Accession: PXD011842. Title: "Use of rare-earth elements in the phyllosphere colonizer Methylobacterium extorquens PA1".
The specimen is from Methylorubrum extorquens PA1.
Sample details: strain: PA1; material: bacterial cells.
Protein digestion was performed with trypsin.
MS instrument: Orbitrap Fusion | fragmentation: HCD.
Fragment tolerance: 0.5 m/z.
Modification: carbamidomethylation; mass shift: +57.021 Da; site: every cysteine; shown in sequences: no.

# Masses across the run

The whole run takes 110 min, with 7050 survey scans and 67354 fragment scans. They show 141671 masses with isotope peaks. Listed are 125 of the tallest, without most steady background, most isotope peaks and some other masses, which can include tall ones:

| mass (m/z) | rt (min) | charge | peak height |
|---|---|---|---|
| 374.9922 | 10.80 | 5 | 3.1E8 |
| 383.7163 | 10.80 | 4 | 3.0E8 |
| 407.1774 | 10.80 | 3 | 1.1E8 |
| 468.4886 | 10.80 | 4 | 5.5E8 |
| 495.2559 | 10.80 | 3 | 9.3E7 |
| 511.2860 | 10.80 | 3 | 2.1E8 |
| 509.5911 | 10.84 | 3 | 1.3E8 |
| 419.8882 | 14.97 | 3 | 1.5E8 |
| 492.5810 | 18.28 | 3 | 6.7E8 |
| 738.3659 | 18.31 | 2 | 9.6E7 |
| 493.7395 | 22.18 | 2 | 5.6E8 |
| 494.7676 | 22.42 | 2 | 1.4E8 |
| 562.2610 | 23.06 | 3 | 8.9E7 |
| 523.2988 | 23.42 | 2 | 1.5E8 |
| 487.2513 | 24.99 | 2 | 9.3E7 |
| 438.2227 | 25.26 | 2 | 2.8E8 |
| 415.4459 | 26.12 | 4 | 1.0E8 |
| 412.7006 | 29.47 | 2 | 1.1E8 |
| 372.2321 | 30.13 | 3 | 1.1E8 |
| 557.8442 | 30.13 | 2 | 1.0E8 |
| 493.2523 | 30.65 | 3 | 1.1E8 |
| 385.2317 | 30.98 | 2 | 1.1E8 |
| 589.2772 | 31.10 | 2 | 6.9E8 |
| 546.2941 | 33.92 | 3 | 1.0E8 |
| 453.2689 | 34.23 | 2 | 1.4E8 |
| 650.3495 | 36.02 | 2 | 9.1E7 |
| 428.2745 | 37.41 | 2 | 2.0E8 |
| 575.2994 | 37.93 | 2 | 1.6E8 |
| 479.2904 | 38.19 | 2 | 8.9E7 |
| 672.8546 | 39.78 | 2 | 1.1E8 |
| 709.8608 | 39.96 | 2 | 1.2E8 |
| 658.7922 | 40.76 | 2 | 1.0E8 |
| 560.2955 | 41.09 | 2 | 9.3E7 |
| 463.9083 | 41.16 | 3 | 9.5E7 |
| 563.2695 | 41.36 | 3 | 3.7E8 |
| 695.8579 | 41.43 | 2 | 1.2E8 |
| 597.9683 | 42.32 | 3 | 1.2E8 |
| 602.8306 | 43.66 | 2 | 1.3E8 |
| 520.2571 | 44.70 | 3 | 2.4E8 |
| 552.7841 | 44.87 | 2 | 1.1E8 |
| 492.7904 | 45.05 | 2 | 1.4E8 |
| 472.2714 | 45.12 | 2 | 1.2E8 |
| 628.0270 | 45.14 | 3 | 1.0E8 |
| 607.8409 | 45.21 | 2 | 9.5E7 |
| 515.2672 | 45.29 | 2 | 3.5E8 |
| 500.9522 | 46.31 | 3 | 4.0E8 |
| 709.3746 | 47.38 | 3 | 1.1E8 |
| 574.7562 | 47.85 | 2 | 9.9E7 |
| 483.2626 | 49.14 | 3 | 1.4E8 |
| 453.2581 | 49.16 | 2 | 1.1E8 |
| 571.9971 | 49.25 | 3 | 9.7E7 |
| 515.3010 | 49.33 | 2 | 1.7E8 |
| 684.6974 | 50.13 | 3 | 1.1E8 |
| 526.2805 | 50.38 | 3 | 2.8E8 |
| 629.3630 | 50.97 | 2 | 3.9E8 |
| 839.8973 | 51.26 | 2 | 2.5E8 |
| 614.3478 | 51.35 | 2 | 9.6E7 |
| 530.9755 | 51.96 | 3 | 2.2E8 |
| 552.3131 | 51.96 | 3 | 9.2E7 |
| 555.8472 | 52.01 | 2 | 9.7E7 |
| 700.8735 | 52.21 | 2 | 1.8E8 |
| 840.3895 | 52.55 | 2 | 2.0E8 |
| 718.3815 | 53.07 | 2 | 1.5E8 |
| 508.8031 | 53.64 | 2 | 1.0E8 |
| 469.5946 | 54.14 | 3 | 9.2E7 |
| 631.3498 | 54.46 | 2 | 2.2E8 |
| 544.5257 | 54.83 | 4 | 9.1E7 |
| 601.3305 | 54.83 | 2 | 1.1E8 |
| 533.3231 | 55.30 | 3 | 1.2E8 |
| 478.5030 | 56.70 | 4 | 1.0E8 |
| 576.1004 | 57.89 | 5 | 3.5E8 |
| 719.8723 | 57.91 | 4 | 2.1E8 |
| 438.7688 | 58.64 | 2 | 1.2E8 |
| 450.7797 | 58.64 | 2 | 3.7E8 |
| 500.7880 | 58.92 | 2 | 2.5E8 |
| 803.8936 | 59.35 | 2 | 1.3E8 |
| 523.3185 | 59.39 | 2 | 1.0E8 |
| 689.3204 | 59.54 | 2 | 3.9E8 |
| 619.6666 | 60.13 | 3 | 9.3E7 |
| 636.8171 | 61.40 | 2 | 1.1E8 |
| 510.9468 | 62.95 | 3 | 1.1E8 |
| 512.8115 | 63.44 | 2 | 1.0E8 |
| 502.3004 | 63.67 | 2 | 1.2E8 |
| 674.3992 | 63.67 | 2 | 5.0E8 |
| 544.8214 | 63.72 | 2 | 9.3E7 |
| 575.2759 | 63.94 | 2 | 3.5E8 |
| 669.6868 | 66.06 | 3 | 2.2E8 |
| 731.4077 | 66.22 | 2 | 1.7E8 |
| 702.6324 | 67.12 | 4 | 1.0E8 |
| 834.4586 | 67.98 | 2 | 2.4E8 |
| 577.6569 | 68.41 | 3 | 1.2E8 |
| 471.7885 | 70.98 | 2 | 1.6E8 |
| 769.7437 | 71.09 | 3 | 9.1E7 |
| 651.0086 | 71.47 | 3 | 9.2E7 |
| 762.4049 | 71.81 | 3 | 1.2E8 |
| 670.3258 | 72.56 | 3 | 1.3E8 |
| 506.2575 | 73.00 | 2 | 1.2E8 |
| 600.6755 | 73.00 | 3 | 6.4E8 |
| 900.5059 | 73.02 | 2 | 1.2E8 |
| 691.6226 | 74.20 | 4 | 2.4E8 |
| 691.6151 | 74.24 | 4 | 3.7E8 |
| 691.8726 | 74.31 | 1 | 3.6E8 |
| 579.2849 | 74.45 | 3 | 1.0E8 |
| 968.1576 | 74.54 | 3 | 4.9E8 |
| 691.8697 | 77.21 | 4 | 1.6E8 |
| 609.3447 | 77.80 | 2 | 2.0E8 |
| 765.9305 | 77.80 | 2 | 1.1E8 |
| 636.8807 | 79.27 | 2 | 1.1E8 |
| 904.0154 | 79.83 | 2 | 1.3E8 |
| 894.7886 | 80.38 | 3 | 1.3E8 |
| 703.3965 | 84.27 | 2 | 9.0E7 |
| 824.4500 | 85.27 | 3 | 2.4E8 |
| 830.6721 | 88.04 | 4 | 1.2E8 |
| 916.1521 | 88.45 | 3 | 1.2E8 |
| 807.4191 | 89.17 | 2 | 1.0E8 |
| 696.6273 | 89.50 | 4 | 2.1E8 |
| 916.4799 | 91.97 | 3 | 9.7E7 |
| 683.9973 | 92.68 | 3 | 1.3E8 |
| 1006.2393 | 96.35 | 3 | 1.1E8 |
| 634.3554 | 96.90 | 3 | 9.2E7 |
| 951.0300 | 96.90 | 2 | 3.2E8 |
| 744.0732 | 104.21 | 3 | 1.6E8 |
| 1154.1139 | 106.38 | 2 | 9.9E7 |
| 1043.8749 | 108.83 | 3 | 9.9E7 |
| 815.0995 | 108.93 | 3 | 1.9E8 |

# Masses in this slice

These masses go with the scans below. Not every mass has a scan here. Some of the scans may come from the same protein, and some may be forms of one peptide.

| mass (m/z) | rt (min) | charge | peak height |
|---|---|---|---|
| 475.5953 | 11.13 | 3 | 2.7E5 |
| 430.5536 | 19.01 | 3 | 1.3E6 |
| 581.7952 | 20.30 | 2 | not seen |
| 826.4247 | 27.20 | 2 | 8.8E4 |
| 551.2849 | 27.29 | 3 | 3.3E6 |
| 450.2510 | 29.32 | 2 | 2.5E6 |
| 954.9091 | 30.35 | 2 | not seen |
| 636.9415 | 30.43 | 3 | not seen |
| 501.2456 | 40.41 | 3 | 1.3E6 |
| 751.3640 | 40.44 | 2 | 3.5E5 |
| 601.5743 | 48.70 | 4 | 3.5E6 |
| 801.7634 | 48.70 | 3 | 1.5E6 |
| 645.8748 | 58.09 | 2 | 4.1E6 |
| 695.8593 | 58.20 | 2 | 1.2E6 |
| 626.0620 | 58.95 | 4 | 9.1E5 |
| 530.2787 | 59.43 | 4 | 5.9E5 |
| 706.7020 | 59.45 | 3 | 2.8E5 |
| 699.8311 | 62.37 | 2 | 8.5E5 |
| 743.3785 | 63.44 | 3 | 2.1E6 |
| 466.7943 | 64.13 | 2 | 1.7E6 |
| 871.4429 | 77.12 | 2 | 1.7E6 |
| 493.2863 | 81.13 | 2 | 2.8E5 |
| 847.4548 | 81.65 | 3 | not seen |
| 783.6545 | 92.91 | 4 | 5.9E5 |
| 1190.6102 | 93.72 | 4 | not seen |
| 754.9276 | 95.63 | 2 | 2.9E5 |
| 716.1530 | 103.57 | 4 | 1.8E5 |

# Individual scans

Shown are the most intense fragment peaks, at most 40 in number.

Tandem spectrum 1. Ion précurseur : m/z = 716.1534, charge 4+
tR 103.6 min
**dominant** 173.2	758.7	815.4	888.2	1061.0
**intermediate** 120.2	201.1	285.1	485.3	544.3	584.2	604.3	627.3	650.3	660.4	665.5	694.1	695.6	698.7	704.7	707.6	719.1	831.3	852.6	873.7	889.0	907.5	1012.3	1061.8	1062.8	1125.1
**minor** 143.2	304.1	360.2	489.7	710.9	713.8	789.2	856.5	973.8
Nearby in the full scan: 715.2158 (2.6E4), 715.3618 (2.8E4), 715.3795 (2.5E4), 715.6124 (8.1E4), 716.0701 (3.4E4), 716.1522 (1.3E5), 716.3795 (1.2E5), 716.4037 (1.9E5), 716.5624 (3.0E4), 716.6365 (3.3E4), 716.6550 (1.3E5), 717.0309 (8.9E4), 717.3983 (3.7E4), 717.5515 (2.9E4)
What each peak is: y9++ = 544.3 | y12++ = 694.1 | y13++ = 758.7 | y14++ = 815.4 | y18++ = 1012.3 | y19++ = 1061.0 | y19+++ = 707.6 | y20++ = 1125.1 | b2 = 201.1 | a2 = 173.2 | y4 or b5 = 485.3 | b17++ or y24+++ = 888.2 | F immonium = 120.2
Match: TVGINEKPPLALLEALDREFGLNVPR
Estimated confidence: 90%
Competing matches: none in contention
From: FdhF/YdeP family oxidoreductase (KEC54_11990, A0AAX3WL13, Methylorubrum extorquens)

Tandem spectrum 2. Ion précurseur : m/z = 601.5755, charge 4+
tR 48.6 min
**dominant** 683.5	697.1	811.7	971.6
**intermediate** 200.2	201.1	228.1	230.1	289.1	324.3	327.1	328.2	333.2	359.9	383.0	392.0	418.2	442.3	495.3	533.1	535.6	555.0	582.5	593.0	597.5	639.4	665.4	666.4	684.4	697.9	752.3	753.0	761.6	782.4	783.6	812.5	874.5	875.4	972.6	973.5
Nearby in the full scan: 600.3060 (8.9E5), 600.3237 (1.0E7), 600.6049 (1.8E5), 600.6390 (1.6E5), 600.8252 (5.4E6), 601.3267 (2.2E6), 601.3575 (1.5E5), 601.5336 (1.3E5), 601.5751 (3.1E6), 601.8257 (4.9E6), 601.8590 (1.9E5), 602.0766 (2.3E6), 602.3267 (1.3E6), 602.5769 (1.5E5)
What each peak is: y3 = 289.1 | y4 = 418.2 | y8 = 874.5 | y9 = 971.6 | y10++ = 555.0 | y13++ = 697.1 | y15++ = 811.7 | b2 = 228.1 | b3 = 327.1 | b5 = 495.3 | b6 = 582.5 | b7 = 683.5 | b8 = 782.4 | b8++ = 392.0 | b9++ = 442.3 | b7-H2O = 665.4 | b13-H2O++ = 639.4 | a2 = 200.2 | b7-H2O M+1 = 666.4 | b7 M+1 = 684.4 | b8 M+1 = 783.6 | y9 M+1 = 972.6
Match: ARVPASTVTQGNLHPETLIEGGR
Estimated confidence: 99%
Competing matches: none in contention
From: Uroporphyrinogen decarboxylase (hemE, A0AAX3WLZ1, Methylorubrum extorquens)

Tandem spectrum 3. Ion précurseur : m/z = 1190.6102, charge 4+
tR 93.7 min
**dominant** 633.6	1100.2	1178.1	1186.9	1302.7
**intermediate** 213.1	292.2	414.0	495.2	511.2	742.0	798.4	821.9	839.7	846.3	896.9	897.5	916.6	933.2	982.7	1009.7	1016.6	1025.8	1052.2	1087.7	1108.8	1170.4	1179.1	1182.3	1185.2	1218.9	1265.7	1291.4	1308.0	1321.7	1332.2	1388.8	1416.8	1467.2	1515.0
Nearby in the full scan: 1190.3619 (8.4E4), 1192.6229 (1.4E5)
What each peak is: none
Match: none found

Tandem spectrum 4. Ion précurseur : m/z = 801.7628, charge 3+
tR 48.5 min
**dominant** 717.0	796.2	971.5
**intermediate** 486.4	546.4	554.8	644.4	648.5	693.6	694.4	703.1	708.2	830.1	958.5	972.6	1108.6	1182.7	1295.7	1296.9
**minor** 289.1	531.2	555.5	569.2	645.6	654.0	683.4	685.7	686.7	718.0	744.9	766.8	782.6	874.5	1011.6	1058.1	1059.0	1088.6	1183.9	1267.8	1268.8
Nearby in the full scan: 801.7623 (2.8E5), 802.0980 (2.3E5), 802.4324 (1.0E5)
The same neutral mass as scan 2, in a different charge state and at about the same time. Shared peaks include that scan's b7, b8, y3, y8, y9 and y10++.
What each peak is: y3 = 289.1 | y5 = 531.2 | y6 = 644.4 | y8 = 874.5 | y9 = 971.5 | y9++ = 486.4 | y10 = 1108.6 | y10++ = 554.8 | y21++ = 1088.6 | b7 = 683.4 | b8 = 782.6 | b10 = 1011.6 | b12 = 1182.7 | b13 = 1295.7 | b13++ = 648.5 | b14++ = 717.0 | b16++ = 830.1 | b20++ = 1058.1 | b14-H2O++ = 708.2 | parent-H2O+++ = 796.2 | y9 M+1 = 972.6 | b13 M+1 = 1296.9
Match: ARVPASTVTQGNLHPETLIEGGR
Estimated confidence: 99%
Competing matches: none in contention
From: Uroporphyrinogen decarboxylase (hemE, A0AAX3WLZ1, Methylorubrum extorquens)

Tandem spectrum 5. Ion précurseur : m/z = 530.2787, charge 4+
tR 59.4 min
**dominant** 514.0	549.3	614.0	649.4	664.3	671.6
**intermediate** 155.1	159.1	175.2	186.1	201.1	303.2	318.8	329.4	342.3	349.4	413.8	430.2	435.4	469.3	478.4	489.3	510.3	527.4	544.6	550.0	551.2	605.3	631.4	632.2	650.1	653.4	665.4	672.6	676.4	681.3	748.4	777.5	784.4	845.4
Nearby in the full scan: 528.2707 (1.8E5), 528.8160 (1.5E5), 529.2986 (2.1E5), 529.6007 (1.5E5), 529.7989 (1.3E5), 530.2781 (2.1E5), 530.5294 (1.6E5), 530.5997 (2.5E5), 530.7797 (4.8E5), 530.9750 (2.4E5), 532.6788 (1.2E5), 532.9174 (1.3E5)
What each peak is: y1 = 175.2 | y3 = 430.2 | y4 = 527.4 | y6++ = 349.4 | y7++ = 413.8 | y8++ = 478.4 | y9++ = 514.0 | y10++ = 549.3 | y11++ = 614.0 | y12++ = 671.6 | y14++ = 784.4 | y18+++ = 649.4 | b6 = 551.2 | b7 = 664.3 | b8 = 777.5 | y4-NH3 = 510.3
Match: DGVHAALIDEAAEEAVPVRR
Estimated confidence: 99%
Competing matches: none in contention
From: Putative glutamate--cysteine ligase 2 (KEC54_26625, A0AAX3WEC7, Methylorubrum extorquens)

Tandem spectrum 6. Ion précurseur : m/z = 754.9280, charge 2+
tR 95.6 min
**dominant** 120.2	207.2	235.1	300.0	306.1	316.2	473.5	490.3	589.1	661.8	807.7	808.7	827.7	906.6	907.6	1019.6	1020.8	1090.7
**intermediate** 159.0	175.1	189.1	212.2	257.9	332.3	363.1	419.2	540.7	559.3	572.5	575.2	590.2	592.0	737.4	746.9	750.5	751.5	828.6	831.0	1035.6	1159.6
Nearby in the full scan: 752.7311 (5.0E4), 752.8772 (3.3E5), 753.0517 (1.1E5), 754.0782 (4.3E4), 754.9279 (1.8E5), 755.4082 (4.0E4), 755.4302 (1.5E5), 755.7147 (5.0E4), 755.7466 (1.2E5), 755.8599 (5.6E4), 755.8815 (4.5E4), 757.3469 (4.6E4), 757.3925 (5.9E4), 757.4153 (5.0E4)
What each peak is: y1 = 175.1 | y6 = 750.5 | y7 = 807.7 | y8 = 906.6 | y9 = 1019.6 | y10 = 1090.7 | b2 = 235.1 | b3 = 306.1 | b4 = 419.2 | b5 = 490.3 | a2 = 207.2 | parent-NH3++ = 746.9 | F immonium = 120.2 | y7 M+1 = 808.7 | y8 M+1 = 907.6
Match: SFALAIVGAEYVLR
Estimated confidence: 99%
Competing matches: none in contention
From: Ubiquinone biosynthesis O-methyltransferase (ubiG, A0A2N9AWW0, Methylorubrum extorquens)

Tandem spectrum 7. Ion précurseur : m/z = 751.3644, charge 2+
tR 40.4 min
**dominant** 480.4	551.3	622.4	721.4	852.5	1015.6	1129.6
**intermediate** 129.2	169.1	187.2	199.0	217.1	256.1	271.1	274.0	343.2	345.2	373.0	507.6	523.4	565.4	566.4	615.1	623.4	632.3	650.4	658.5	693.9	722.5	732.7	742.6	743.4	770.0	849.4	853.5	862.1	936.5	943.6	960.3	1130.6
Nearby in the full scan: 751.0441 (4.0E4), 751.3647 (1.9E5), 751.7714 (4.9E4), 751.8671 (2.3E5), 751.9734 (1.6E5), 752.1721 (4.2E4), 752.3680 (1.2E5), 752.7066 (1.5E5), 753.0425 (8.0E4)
What each peak is: y2 = 187.2 | y3 = 343.2 | y4 = 480.4 | y5 = 551.3 | y6 = 622.4 | y7 = 721.4 | y8 = 852.5 | y9 = 1015.6 | y10 = 1129.6 | y10++ = 565.4 | y11++ = 615.1 | y13++ = 693.9 | b2 = 217.1 | b3 = 274.0 | b6 = 650.4 | b12++ = 658.5 | y2-H2O = 169.1 | b2-H2O = 199.0 | b3-H2O = 256.1 | b6-H2O = 632.3 | a4 = 345.2 | parent-H2O++ = 742.6 | y6 M+1 = 623.4 | y7 M+1 = 722.5 | y8 M+1 = 853.5 | y10 M+1 = 1130.6
Match: DTGVNYMVAAHRPA
Estimated confidence: 99%
Competing matches: none in contention
From: Ubiquinone biosynthesis O-methyltransferase (ubiG, A0A2N9AWW0, Methylorubrum extorquens)

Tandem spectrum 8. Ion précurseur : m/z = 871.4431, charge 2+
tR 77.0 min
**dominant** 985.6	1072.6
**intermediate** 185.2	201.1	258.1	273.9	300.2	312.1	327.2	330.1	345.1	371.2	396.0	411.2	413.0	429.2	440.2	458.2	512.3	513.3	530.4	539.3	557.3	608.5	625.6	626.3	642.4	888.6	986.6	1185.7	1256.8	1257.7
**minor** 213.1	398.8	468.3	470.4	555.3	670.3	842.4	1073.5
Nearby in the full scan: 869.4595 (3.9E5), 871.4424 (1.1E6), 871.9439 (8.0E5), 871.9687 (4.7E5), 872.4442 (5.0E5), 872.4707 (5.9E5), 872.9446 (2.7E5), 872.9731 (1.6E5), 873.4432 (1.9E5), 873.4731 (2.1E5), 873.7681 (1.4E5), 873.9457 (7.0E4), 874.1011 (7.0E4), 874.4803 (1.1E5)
What each peak is: y7 = 888.6 | y8 = 985.6 | y9 = 1072.6 | y10 = 1185.7 | y11 = 1256.8 | b2 = 213.1 | b3 = 300.2 | b6 = 557.3 | b7 = 670.3 | b5-H2O = 468.3 | b6-H2O = 539.3 | a2 = 185.2 | a7 = 642.4 | y8 M+1 = 986.6 | y9 M+1 = 1073.5 | y11 M+1 = 1257.7
Match: VLSGEAISPPPAWMMR
Estimated confidence: 90%
Competing matches: none in contention
From: Uroporphyrinogen decarboxylase (hemE, A0AAX3WLZ1, Methylorubrum extorquens)

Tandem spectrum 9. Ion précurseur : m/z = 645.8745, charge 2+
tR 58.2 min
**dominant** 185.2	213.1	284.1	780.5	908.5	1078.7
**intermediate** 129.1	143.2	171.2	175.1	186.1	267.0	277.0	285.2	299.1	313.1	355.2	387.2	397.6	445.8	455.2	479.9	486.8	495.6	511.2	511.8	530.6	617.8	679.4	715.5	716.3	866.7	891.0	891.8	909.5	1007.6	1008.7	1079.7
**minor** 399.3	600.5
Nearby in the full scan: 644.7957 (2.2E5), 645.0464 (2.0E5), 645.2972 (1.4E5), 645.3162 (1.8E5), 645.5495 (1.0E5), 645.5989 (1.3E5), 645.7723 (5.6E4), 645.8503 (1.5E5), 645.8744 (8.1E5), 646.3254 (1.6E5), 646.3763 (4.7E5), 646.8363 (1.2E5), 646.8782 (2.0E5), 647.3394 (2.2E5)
What each peak is: y1 = 175.1 | y3 = 387.2 | y5 = 679.4 | y6 = 780.5 | y7 = 908.5 | y8 = 1007.6 | y9 = 1078.7 | b2 = 213.1 | b3 = 284.1 | b5 = 511.2 | a2 = 185.2 | a4 = 355.2 | y7 M+1 = 909.5 | y8 M+1 = 1008.7 | y9 M+1 = 1079.7
Match: LVAVQTEYLVR
Estimated confidence: 99%
Competing matches: none in contention
From: Uroporphyrinogen decarboxylase (hemE, A0AAX3WLZ1, Methylorubrum extorquens)

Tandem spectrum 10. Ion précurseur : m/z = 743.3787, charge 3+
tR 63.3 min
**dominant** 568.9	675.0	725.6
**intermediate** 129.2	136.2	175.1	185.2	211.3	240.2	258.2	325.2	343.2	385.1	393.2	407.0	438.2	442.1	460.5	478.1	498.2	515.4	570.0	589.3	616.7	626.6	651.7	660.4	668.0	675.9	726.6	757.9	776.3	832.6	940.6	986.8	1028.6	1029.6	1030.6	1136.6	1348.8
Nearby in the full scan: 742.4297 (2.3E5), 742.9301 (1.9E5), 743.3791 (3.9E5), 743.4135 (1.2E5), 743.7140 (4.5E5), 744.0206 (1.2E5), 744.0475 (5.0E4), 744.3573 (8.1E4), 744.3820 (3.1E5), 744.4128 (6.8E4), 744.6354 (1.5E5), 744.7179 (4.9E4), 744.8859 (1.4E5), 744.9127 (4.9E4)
What each peak is: y1 = 175.1 | y4 = 460.5 | y5 = 589.3 | y8 = 940.6 | y10 = 1136.6 | y10++ = 568.9 | y11++ = 626.6 | y12 = 1348.8 | y12++ = 675.0 | y13++ = 725.6 | y14++ = 776.3 | y15++ = 832.6 | b2 = 129.2 | b3 = 258.2 | b4++ = 211.3 | b7-H2O = 660.4 | a4 = 393.2 | b5 or y13-H2O+++ = 478.1 | Y immonium = 136.2
Match: GAQ[Deamidated]YGSLTTPDPVTLHETLAR
Estimated confidence: 90%
Competing matches: none in contention
From: UDP-N-acetylmuramoyl-L-alanyl-D-glutamate--2,6-diaminopimelate ligase (murE, A0AAX3WGY6, Methylorubrum extorquens)

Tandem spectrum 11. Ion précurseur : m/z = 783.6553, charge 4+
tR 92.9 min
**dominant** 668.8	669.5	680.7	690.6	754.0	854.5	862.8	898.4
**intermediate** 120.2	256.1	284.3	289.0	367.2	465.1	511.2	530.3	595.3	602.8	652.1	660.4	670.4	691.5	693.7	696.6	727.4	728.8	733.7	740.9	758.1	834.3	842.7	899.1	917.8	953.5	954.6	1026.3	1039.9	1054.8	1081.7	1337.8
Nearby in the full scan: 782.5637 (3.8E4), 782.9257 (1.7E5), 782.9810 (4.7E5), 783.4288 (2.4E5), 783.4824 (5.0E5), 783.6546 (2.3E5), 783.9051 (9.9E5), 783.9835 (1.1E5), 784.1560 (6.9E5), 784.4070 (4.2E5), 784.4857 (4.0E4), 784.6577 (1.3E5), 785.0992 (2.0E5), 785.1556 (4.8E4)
What each peak is: y3 = 289.0 | y6 = 696.6 | y8 = 854.5 | y9 = 953.5 | y10 = 1054.8 | y12 = 1337.8 | y12++ = 669.5 | y14++ = 733.7 | b5 = 511.2 | b11++ = 595.3 | b12++ = 652.1 | b13++ = 680.7 | b14++ = 754.0 | b15++ = 834.3 | b16++ = 862.8 | b17++ = 898.4 | b19++ = 1039.9 | b19+++ = 693.7 | b7-H2O or b20+++ = 727.4 | F immonium = 120.2
Match: IRGALPHETTLLGFCGAPWTVASYMIGGR
Estimated confidence: 99%
Competing matches: none in contention
From: Uroporphyrinogen decarboxylase (hemE, A0AAX3WLZ1, Methylorubrum extorquens)

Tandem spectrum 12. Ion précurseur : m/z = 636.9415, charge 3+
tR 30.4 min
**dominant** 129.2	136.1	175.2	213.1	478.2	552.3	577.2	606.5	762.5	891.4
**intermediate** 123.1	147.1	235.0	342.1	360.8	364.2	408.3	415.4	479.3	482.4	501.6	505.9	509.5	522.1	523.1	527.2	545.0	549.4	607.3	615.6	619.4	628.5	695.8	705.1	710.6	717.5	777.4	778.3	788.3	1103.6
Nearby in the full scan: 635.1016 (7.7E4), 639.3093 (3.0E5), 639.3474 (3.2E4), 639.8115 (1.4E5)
What each peak is: y1 = 175.2 | y4 = 478.2 | y5 = 577.2 | y6 = 705.1 | y7 = 762.5 | y8 = 891.4 | y10 = 1103.6 | y10++ = 552.3 | b3 = 364.2 | b5 = 549.4 | b7-H2O = 788.3 | a2 = 235.0 | y4 M+1 = 479.3
Match: MMTGQEQPDEGQVSSER
Estimated confidence: 99%
Competing matches: none in contention
From: Probable ATP-binding protein YbiT (BK022_03250, A0A1S1PCQ2, Methylorubrum extorquens)

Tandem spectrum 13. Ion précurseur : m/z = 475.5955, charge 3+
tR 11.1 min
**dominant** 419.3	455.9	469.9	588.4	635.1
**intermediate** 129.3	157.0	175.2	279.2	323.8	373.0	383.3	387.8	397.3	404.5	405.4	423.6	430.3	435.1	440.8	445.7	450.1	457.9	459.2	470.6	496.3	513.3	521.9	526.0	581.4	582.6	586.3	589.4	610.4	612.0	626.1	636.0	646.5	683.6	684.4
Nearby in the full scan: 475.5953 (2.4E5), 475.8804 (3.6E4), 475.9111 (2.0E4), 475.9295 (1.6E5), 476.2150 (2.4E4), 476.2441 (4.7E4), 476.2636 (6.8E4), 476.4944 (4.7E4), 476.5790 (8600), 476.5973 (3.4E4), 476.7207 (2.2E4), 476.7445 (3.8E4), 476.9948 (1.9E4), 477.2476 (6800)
What each peak is: y1 = 175.2 | y6 = 588.4 | y7++ = 373.0 | y10++ = 521.9 | y12++ = 635.1 | b3 = 383.3 | b4 = 496.3 | b5 = 610.4 | b7++ = 419.3 | b11++ = 582.6 | b12++ or y12-H2O++ = 626.1 | parent-H2O+++ = 469.9 | y6 M+1 = 589.4
Match: RPELNARPTGASR
Estimated confidence: 99%
Competing matches: none in contention
From: Putative glutamate--cysteine ligase 2 (KEC54_26625, A0AAX3WEC7, Methylorubrum extorquens)

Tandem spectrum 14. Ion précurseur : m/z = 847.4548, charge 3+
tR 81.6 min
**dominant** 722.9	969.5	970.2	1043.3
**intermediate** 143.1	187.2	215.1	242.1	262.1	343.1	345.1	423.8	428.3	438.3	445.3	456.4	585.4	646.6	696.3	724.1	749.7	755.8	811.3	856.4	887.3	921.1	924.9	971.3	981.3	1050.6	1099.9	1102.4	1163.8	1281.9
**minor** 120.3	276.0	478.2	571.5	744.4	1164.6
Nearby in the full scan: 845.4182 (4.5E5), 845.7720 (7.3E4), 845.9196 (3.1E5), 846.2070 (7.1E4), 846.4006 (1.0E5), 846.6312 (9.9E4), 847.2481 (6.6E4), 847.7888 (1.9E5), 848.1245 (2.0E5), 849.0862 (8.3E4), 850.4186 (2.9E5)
What each peak is: y2 = 262.1 | y9++ = 445.3 | y18++ = 856.4 | y18+++ = 571.5 | y19++ = 921.1 | y20++ = 969.5 | y21++ = 1043.3 | y22++ = 1099.9 | y24++ = 1163.8 | b2 = 215.1 | b4 = 343.1 | b5 = 456.4 | b5-H2O = 438.3 | b8-H2O = 811.3 | a2 = 187.2 | a5 = 428.3 | F immonium = 120.3
Match: TLGALFPEADAAIAGRPVAGLTADSR
Estimated confidence: 90%
Competing matches: none in contention
From: UDP-N-acetylmuramoyl-L-alanyl-D-glutamate--2,6-diaminopimelate ligase (murE, A0AAX3WGY6, Methylorubrum extorquens)

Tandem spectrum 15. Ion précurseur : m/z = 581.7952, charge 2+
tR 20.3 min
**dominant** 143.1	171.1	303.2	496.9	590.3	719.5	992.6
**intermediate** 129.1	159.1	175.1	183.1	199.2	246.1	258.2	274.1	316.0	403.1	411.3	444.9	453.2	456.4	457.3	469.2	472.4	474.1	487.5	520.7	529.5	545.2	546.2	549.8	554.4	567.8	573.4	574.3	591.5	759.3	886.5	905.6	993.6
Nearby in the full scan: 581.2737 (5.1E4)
What each peak is: y1 = 175.1 | y2 = 303.2 | y5 = 590.3 | y6 = 719.5 | y7 = 905.6 | y7++ = 453.2 | y8 = 992.6 | y8++ = 496.9 | b2 = 171.1 | b3 = 258.2 | a2 = 143.1 | W immonium = 159.1 | y5 M+1 = 591.5 | y8 M+1 = 993.6
Match: AVSWEATDKR
Estimated confidence: 99%
Competing matches: none in contention
From: FdhF/YdeP family oxidoreductase (KEC54_11990, A0AAX3WL13, Methylorubrum extorquens)

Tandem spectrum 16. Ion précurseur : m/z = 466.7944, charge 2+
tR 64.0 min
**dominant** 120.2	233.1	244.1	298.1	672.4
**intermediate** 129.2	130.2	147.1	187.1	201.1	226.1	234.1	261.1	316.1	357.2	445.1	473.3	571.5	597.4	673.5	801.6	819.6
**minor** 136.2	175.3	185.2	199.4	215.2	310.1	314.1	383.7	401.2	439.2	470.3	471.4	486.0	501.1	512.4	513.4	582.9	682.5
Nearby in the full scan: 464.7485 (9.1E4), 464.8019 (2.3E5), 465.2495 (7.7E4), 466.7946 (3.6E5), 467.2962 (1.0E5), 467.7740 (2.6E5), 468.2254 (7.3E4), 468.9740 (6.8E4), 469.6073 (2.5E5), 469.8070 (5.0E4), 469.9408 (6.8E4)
What each peak is: y1 = 147.1 | y2 = 244.1 | y3 = 357.2 | y4 = 470.3 | y5 = 571.5 | y6 = 672.4 | y7 = 819.6 | b2 = 261.1 | y1-H2O = 129.2 | y2-H2O = 226.1 | y7-H2O = 801.6 | b4-H2O = 445.1 | a2 = 233.1 | F immonium = 120.2 | y6 M+1 = 673.5
Match: LFTTLLPK
Estimated confidence: 99%
Competing matches: none in contention
From: UDP-N-acetylmuramoyl-L-alanyl-D-glutamate--2,6-diaminopimelate ligase (murE, A0AAX3WGY6, Methylorubrum extorquens)

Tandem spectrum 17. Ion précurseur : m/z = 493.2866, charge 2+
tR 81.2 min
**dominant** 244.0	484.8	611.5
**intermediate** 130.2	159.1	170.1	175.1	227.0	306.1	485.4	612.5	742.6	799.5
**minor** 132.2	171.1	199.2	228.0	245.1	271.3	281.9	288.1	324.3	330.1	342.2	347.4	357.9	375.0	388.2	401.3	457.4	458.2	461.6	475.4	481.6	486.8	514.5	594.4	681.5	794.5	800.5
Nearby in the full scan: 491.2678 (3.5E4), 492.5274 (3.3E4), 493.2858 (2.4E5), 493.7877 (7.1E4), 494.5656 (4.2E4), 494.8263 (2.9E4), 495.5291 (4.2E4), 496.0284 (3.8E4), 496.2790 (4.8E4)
What each peak is: y1 = 175.1 | y2 = 288.1 | y3 = 401.3 | y4 = 514.5 | y5 = 611.5 | y5++ = 306.1 | y6 = 742.6 | y7 = 799.5 | b2 = 244.0 | b3 = 375.0 | y2-NH3 = 271.3 | y5-NH3 = 594.4 | b2-NH3 = 227.0 | parent-H2O++ = 484.8 | y5 M+1 = 612.5 | y7 M+1 = 800.5
Match: WGMPLLLR
Estimated confidence: 99%
Competing matches: none in contention
From: DedA family protein (KEC54_25860, A0AAX3WGB3, Methylorubrum extorquens)

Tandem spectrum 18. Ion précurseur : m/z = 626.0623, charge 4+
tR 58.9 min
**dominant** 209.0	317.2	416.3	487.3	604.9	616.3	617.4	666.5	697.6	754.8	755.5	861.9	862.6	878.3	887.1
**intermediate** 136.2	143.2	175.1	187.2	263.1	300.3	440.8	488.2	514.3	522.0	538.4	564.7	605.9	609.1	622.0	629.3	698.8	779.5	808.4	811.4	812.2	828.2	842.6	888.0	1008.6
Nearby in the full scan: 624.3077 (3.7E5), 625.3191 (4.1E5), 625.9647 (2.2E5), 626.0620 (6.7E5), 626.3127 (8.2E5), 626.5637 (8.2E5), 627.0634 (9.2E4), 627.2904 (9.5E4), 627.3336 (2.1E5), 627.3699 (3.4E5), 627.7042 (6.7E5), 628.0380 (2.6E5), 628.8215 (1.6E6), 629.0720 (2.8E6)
What each peak is: y1 = 175.1 | y3 = 317.2 | y4 = 416.3 | y5 = 487.3 | y6 = 616.3 | y12++ = 697.6 | y13++ = 754.8 | y14++ = 811.4 | y15++ = 861.9 | b8 = 779.5 | b9++ = 440.8 | b16++ = 887.1 | b17+++ = 629.3 | b2 or y4++ = 209.0 | parent-H2O++++ = 622.0 | Y immonium = 136.2 | y6 M+1 = 617.4
Match: AHAEAEGLTIDYRDETIEAVAAR
Estimated confidence: 99%
Competing matches: none in contention
From: Ubiquinone biosynthesis O-methyltransferase (ubiG, A0A2N9AWW0, Methylorubrum extorquens)

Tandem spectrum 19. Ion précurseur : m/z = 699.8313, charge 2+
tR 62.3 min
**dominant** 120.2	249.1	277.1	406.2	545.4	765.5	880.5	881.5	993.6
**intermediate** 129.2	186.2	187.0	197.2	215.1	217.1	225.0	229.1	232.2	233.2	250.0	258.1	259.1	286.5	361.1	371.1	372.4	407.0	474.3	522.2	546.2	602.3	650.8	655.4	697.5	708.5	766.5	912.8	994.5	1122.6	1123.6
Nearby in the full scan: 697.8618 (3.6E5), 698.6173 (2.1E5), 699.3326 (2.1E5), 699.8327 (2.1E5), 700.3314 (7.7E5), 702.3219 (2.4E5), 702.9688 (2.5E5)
What each peak is: y2 = 232.2 | y3 = 361.1 | y4 = 474.3 | y5 = 545.4 | y6 = 708.5 | y7 = 765.5 | y8 = 880.5 | y9 = 993.6 | y10 = 1122.6 | b2 = 277.1 | b3 = 406.2 | y2-NH3 = 215.1 | b2-H2O = 259.1 | a2 = 249.1 | b3 M+1 = 407.0 | y5 M+1 = 546.2 | y7 M+1 = 766.5 | y8 M+1 = 881.5 | y9 M+1 = 994.5 | y10 M+1 = 1123.6
Match: FEELDGYALEGR
Estimated confidence: 99%
Competing matches: none in contention
From: Probable ATP-binding protein YbiT (BK022_03250, A0A1S1PCQ2, Methylorubrum extorquens)

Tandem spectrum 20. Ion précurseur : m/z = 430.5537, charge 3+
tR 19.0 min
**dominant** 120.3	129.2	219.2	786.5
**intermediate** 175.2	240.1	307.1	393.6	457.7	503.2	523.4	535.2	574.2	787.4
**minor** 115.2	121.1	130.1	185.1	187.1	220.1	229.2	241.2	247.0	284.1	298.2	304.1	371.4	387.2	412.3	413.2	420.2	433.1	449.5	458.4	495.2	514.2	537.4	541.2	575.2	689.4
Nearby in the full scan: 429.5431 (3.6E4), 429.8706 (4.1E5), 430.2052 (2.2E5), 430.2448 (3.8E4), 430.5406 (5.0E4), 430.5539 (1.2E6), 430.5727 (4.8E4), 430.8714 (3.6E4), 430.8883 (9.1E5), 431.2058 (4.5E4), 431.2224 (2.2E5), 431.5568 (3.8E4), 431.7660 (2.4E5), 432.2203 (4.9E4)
What each peak is: y1 = 175.2 | y2 = 304.1 | y5 = 503.2 | y6 = 574.2 | y7 = 689.4 | y8 = 786.5 | y8++ = 393.6 | y9++ = 457.7 | b2-H2O = 229.2 | a2 = 219.2 | F immonium = 120.3 | y6 M+1 = 575.2
Match: FVEKPDAAGAER
Estimated confidence: 99%
Competing matches: none in contention
From: mannose-1-phosphate guanylyltransferase (algA, A0A2N9AIF7, Methylorubrum extorquens)

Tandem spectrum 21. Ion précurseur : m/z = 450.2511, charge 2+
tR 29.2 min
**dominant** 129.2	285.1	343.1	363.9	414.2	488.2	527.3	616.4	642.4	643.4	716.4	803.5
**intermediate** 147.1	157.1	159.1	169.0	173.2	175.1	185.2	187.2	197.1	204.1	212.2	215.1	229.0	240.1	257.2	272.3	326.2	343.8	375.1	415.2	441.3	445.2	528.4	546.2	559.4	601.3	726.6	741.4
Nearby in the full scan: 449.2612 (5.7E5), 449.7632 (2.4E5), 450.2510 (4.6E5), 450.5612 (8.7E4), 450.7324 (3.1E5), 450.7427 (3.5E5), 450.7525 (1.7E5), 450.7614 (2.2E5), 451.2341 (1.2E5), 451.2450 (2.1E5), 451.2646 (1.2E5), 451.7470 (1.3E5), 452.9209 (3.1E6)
What each peak is: y1 = 175.1 | y3 = 343.1 | y4 = 414.2 | y5 = 527.3 | y6 = 642.4 | y7 = 741.4 | b2 = 159.1 | y1-H2O = 157.1 | y2-NH3 = 229.0 | y3-NH3 = 326.2 | b3-H2O = 240.1 | parent-H2O++ = 441.3 | y4 M+1 = 415.2 | y5 M+1 = 528.4 | y6 M+1 = 643.4
Match: GTVDLAPAR
Estimated confidence: 99%
Competing matches: none in contention
From: Uroporphyrinogen decarboxylase (hemE, A0AAX3WLZ1, Methylorubrum extorquens)

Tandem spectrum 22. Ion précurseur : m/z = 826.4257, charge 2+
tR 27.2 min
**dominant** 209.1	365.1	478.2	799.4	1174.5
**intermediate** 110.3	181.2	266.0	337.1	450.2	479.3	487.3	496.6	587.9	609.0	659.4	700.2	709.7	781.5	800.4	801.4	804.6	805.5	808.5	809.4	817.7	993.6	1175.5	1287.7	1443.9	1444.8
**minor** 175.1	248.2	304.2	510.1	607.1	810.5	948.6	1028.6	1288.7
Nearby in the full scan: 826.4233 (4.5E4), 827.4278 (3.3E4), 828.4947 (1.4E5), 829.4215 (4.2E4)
What each peak is: y1 = 175.1 | y4 = 487.3 | y6 = 659.4 | y9 = 948.6 | y11 = 1174.5 | y11++ = 587.9 | y12 = 1287.7 | y14 = 1443.9 | b2 = 209.1 | b3 = 266.0 | b4 = 365.1 | b5 = 478.2 | b3-H2O = 248.2 | a2 = 181.2 | a4 = 337.1 | a5 = 450.2 | b5 M+1 = 479.3 | y11 M+1 = 1175.5 | y12 M+1 = 1288.7 | y14 M+1 = 1444.8
Match: HAGVLPESSDGDALKR
Estimated confidence: 99%
Competing matches: none in contention
From: Uroporphyrinogen decarboxylase (hemE, A0AAX3WLZ1, Methylorubrum extorquens)

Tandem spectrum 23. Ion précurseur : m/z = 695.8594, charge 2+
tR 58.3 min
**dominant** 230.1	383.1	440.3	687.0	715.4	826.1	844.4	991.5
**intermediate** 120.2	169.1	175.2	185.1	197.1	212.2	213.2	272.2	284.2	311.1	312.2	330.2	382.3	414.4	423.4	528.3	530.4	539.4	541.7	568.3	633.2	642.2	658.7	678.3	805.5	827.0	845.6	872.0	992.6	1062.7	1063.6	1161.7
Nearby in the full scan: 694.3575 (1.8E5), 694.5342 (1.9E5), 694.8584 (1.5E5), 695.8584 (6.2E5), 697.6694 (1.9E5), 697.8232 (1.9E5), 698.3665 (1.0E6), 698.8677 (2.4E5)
What each peak is: y1 = 175.2 | y2 = 272.2 | y4 = 440.3 | y5 = 568.3 | y6 = 715.4 | y7 = 844.4 | y8 = 991.5 | y10 = 1161.7 | b2 = 230.1 | b2-H2O = 212.2 | b3-H2O = 311.1 | b3-NH3 = 312.2 | b4-H2O = 382.3 | b4-NH3 = 383.1 | parent-H2O++ = 687.0 | y7 M+1 = 845.6 | y8 M+1 = 992.6
Match: QTVAFEFQPAPR
Estimated confidence: 99%
Competing matches: none in contention
From: Probable ATP-binding protein YbiT (BK022_03250, A0A1S1PCQ2, Methylorubrum extorquens)

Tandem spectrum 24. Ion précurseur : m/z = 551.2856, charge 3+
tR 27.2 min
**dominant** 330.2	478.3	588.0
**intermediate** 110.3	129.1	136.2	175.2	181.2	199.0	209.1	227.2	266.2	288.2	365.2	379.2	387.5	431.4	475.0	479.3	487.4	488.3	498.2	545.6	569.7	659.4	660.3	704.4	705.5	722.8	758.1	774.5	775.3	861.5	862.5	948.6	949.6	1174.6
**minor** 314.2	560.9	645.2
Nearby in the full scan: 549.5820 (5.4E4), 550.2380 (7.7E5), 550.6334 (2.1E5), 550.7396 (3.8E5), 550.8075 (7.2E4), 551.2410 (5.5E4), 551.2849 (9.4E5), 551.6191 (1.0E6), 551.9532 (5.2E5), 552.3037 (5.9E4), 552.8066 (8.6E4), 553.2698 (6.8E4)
The same neutral mass as scan 22, at another charge and at about the same time. Shared peaks include that scan's b4, b5, y1, y4, y6, y9, y11 and y11++.
What each peak is: y1 = 175.2 | y4 = 487.4 | y6 = 659.4 | y6++ = 330.2 | y7 = 774.5 | y8 = 861.5 | y8++ = 431.4 | y9 = 948.6 | y9++ = 475.0 | y11 = 1174.6 | y11++ = 588.0 | y14++ = 722.8 | y15++ = 758.1 | b2 = 209.1 | b3 = 266.2 | b4 = 365.2 | b5 = 478.3 | b7 = 704.4 | b8-H2O++ = 387.5 | a2 = 181.2 | b6++ or y8+++ = 288.2 | parent-H2O+++ = 545.6 | b5 M+1 = 479.3 | y6 M+1 = 660.3 | b7 M+1 = 705.5 | y7 M+1 = 775.3 | y8 M+1 = 862.5 | y9 M+1 = 949.6
Match: HAGVLPESSDGDALKR
Estimated confidence: 99%
Competing matches: none in contention
From: Uroporphyrinogen decarboxylase (hemE, A0AAX3WLZ1, Methylorubrum extorquens)

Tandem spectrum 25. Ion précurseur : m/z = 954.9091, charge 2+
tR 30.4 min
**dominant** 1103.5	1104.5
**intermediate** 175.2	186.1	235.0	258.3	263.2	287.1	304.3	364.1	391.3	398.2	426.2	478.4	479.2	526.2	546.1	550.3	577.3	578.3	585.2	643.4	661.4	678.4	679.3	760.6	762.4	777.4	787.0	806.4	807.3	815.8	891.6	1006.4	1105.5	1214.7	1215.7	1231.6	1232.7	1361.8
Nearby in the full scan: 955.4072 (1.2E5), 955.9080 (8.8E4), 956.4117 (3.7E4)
Same neutral mass as scan 12, at another charge and at about the same time. Recurring here: that scan's b3, y1, y4, y5, y7, y8 and y10.
What each peak is: y1 = 175.2 | y2 = 304.3 | y3 = 391.3 | y4 = 478.4 | y5 = 577.3 | y7 = 762.4 | y8 = 891.6 | y9 = 1006.4 | y10 = 1103.5 | y11 = 1231.6 | b2 = 263.2 | b3 = 364.1 | b6 = 678.4 | b7 = 806.4 | y11-NH3 = 1214.7 | b6-NH3 = 661.4 | a2 = 235.0 | y4 M+1 = 479.2 | y11-NH3 M+1 = 1215.7 | y11 M+1 = 1232.7
Match: MMTGQEQPDEGQVSSER
Estimated confidence: 99%
Competing matches: none in contention
From: Probable ATP-binding protein YbiT (BK022_03250, A0A1S1PCQ2, Methylorubrum extorquens)

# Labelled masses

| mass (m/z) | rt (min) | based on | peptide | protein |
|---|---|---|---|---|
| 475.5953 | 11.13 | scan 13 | RPELNARPTGASR | Putative glutamate--cysteine ligase 2 (A0AAX3WEC7) |
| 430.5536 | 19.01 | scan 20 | FVEKPDAAGAER | algA |
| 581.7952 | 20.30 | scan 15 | AVSWEATDKR | FdhF/YdeP family oxidoreductase (A0AAX3WL13) |
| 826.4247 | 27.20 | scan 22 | HAGVLPESSDGDALKR | hemE |
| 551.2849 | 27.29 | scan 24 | HAGVLPESSDGDALKR | hemE |
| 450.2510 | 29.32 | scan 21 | GTVDLAPAR | hemE |
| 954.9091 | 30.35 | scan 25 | MMTGQEQPDEGQVSSER | Probable ATP-binding protein YbiT (A0A1S1PCQ2) |
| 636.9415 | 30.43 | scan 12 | MMTGQEQPDEGQVSSER | Probable ATP-binding protein YbiT (A0A1S1PCQ2) |
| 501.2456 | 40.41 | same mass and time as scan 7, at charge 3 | DTGVNYMVAAHRPA | ubiG |
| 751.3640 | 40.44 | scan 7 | DTGVNYMVAAHRPA | ubiG |
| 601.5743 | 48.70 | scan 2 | ARVPASTVTQGNLHPETLIEGGR | hemE |
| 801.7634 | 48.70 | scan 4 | ARVPASTVTQGNLHPETLIEGGR | hemE |
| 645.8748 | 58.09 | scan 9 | LVAVQTEYLVR | hemE |
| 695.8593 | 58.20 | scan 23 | QTVAFEFQPAPR | Probable ATP-binding protein YbiT (A0A1S1PCQ2) |
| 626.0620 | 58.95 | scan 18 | AHAEAEGLTIDYRDETIEAVAAR | ubiG |
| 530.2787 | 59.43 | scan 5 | DGVHAALIDEAAEEAVPVRR | Putative glutamate--cysteine ligase 2 (A0AAX3WEC7) |
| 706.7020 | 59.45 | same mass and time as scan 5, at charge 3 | DGVHAALIDEAAEEAVPVRR | Putative glutamate--cysteine ligase 2 (A0AAX3WEC7) |
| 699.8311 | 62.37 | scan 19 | FEELDGYALEGR | Probable ATP-binding protein YbiT (A0A1S1PCQ2) |
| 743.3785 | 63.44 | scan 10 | GAQ[Deamidated]YGSLTTPDPVTLHETLAR | murE |
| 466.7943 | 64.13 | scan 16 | LFTTLLPK | murE |
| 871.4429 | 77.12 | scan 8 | VLSGEAISPPPAWMMR | hemE |
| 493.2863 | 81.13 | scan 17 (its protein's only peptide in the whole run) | WGMPLLLR | DedA family protein (A0AAX3WGB3) (rests on one peptide) |
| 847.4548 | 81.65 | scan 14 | TLGALFPEADAAIAGRPVAGLTADSR | murE |
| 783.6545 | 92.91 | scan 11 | IRGALPHETTLLGFCGAPWTVASYMIGGR | hemE |
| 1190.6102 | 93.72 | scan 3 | unknown | - |
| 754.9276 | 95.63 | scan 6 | SFALAIVGAEYVLR | ubiG |
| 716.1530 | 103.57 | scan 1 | TVGINEKPPLALLEALDREFGLNVPR | FdhF/YdeP family oxidoreductase (A0AAX3WL13) |

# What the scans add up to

- Scans 1 and 15: 2 peptides of FdhF/YdeP family oxidoreductase (KEC54_11990, A0AAX3WL13, Methylorubrum extorquens). These scans cover residues 74-83 and 415-440 of its 772 residues.
- Scans 2, 4, 8, 9, 11, 21, 22 and 24: 6 peptides of Uroporphyrinogen decarboxylase (hemE, A0AAX3WLZ1, Methylorubrum extorquens). These scans cover residues 18-33, 139-176, 193-203, 228-243 and 302-324 of its 370 residues.
- Scans 5 and 13: 2 peptides of Putative glutamate--cysteine ligase 2 (KEC54_26625, A0AAX3WEC7, Methylorubrum extorquens). These scans cover residues 259-271 and 284-303 of its 375 residues.
- Scans 6, 7 and 18: 3 peptides of Ubiquinone biosynthesis O-methyltransferase (ubiG, A0A2N9AWW0, Methylorubrum extorquens). These scans cover residues 101-123, 170-183 and 232-245 of its 245 residues.
- Scans 10, 14 and 16: 3 peptides of UDP-N-acetylmuramoyl-L-alanyl-D-glutamate--2,6-diaminopimelate ligase (murE, A0AAX3WGY6, Methylorubrum extorquens). These scans cover residues 10-35, 149-169 and 226-233 of its 496 residues.
- Scans 12, 19, 23 and 25: 3 peptides of Probable ATP-binding protein YbiT (BK022_03250, A0A1S1PCQ2, Methylorubrum extorquens). These scans cover residues 46-62, 129-140 and 308-319 of its 540 residues.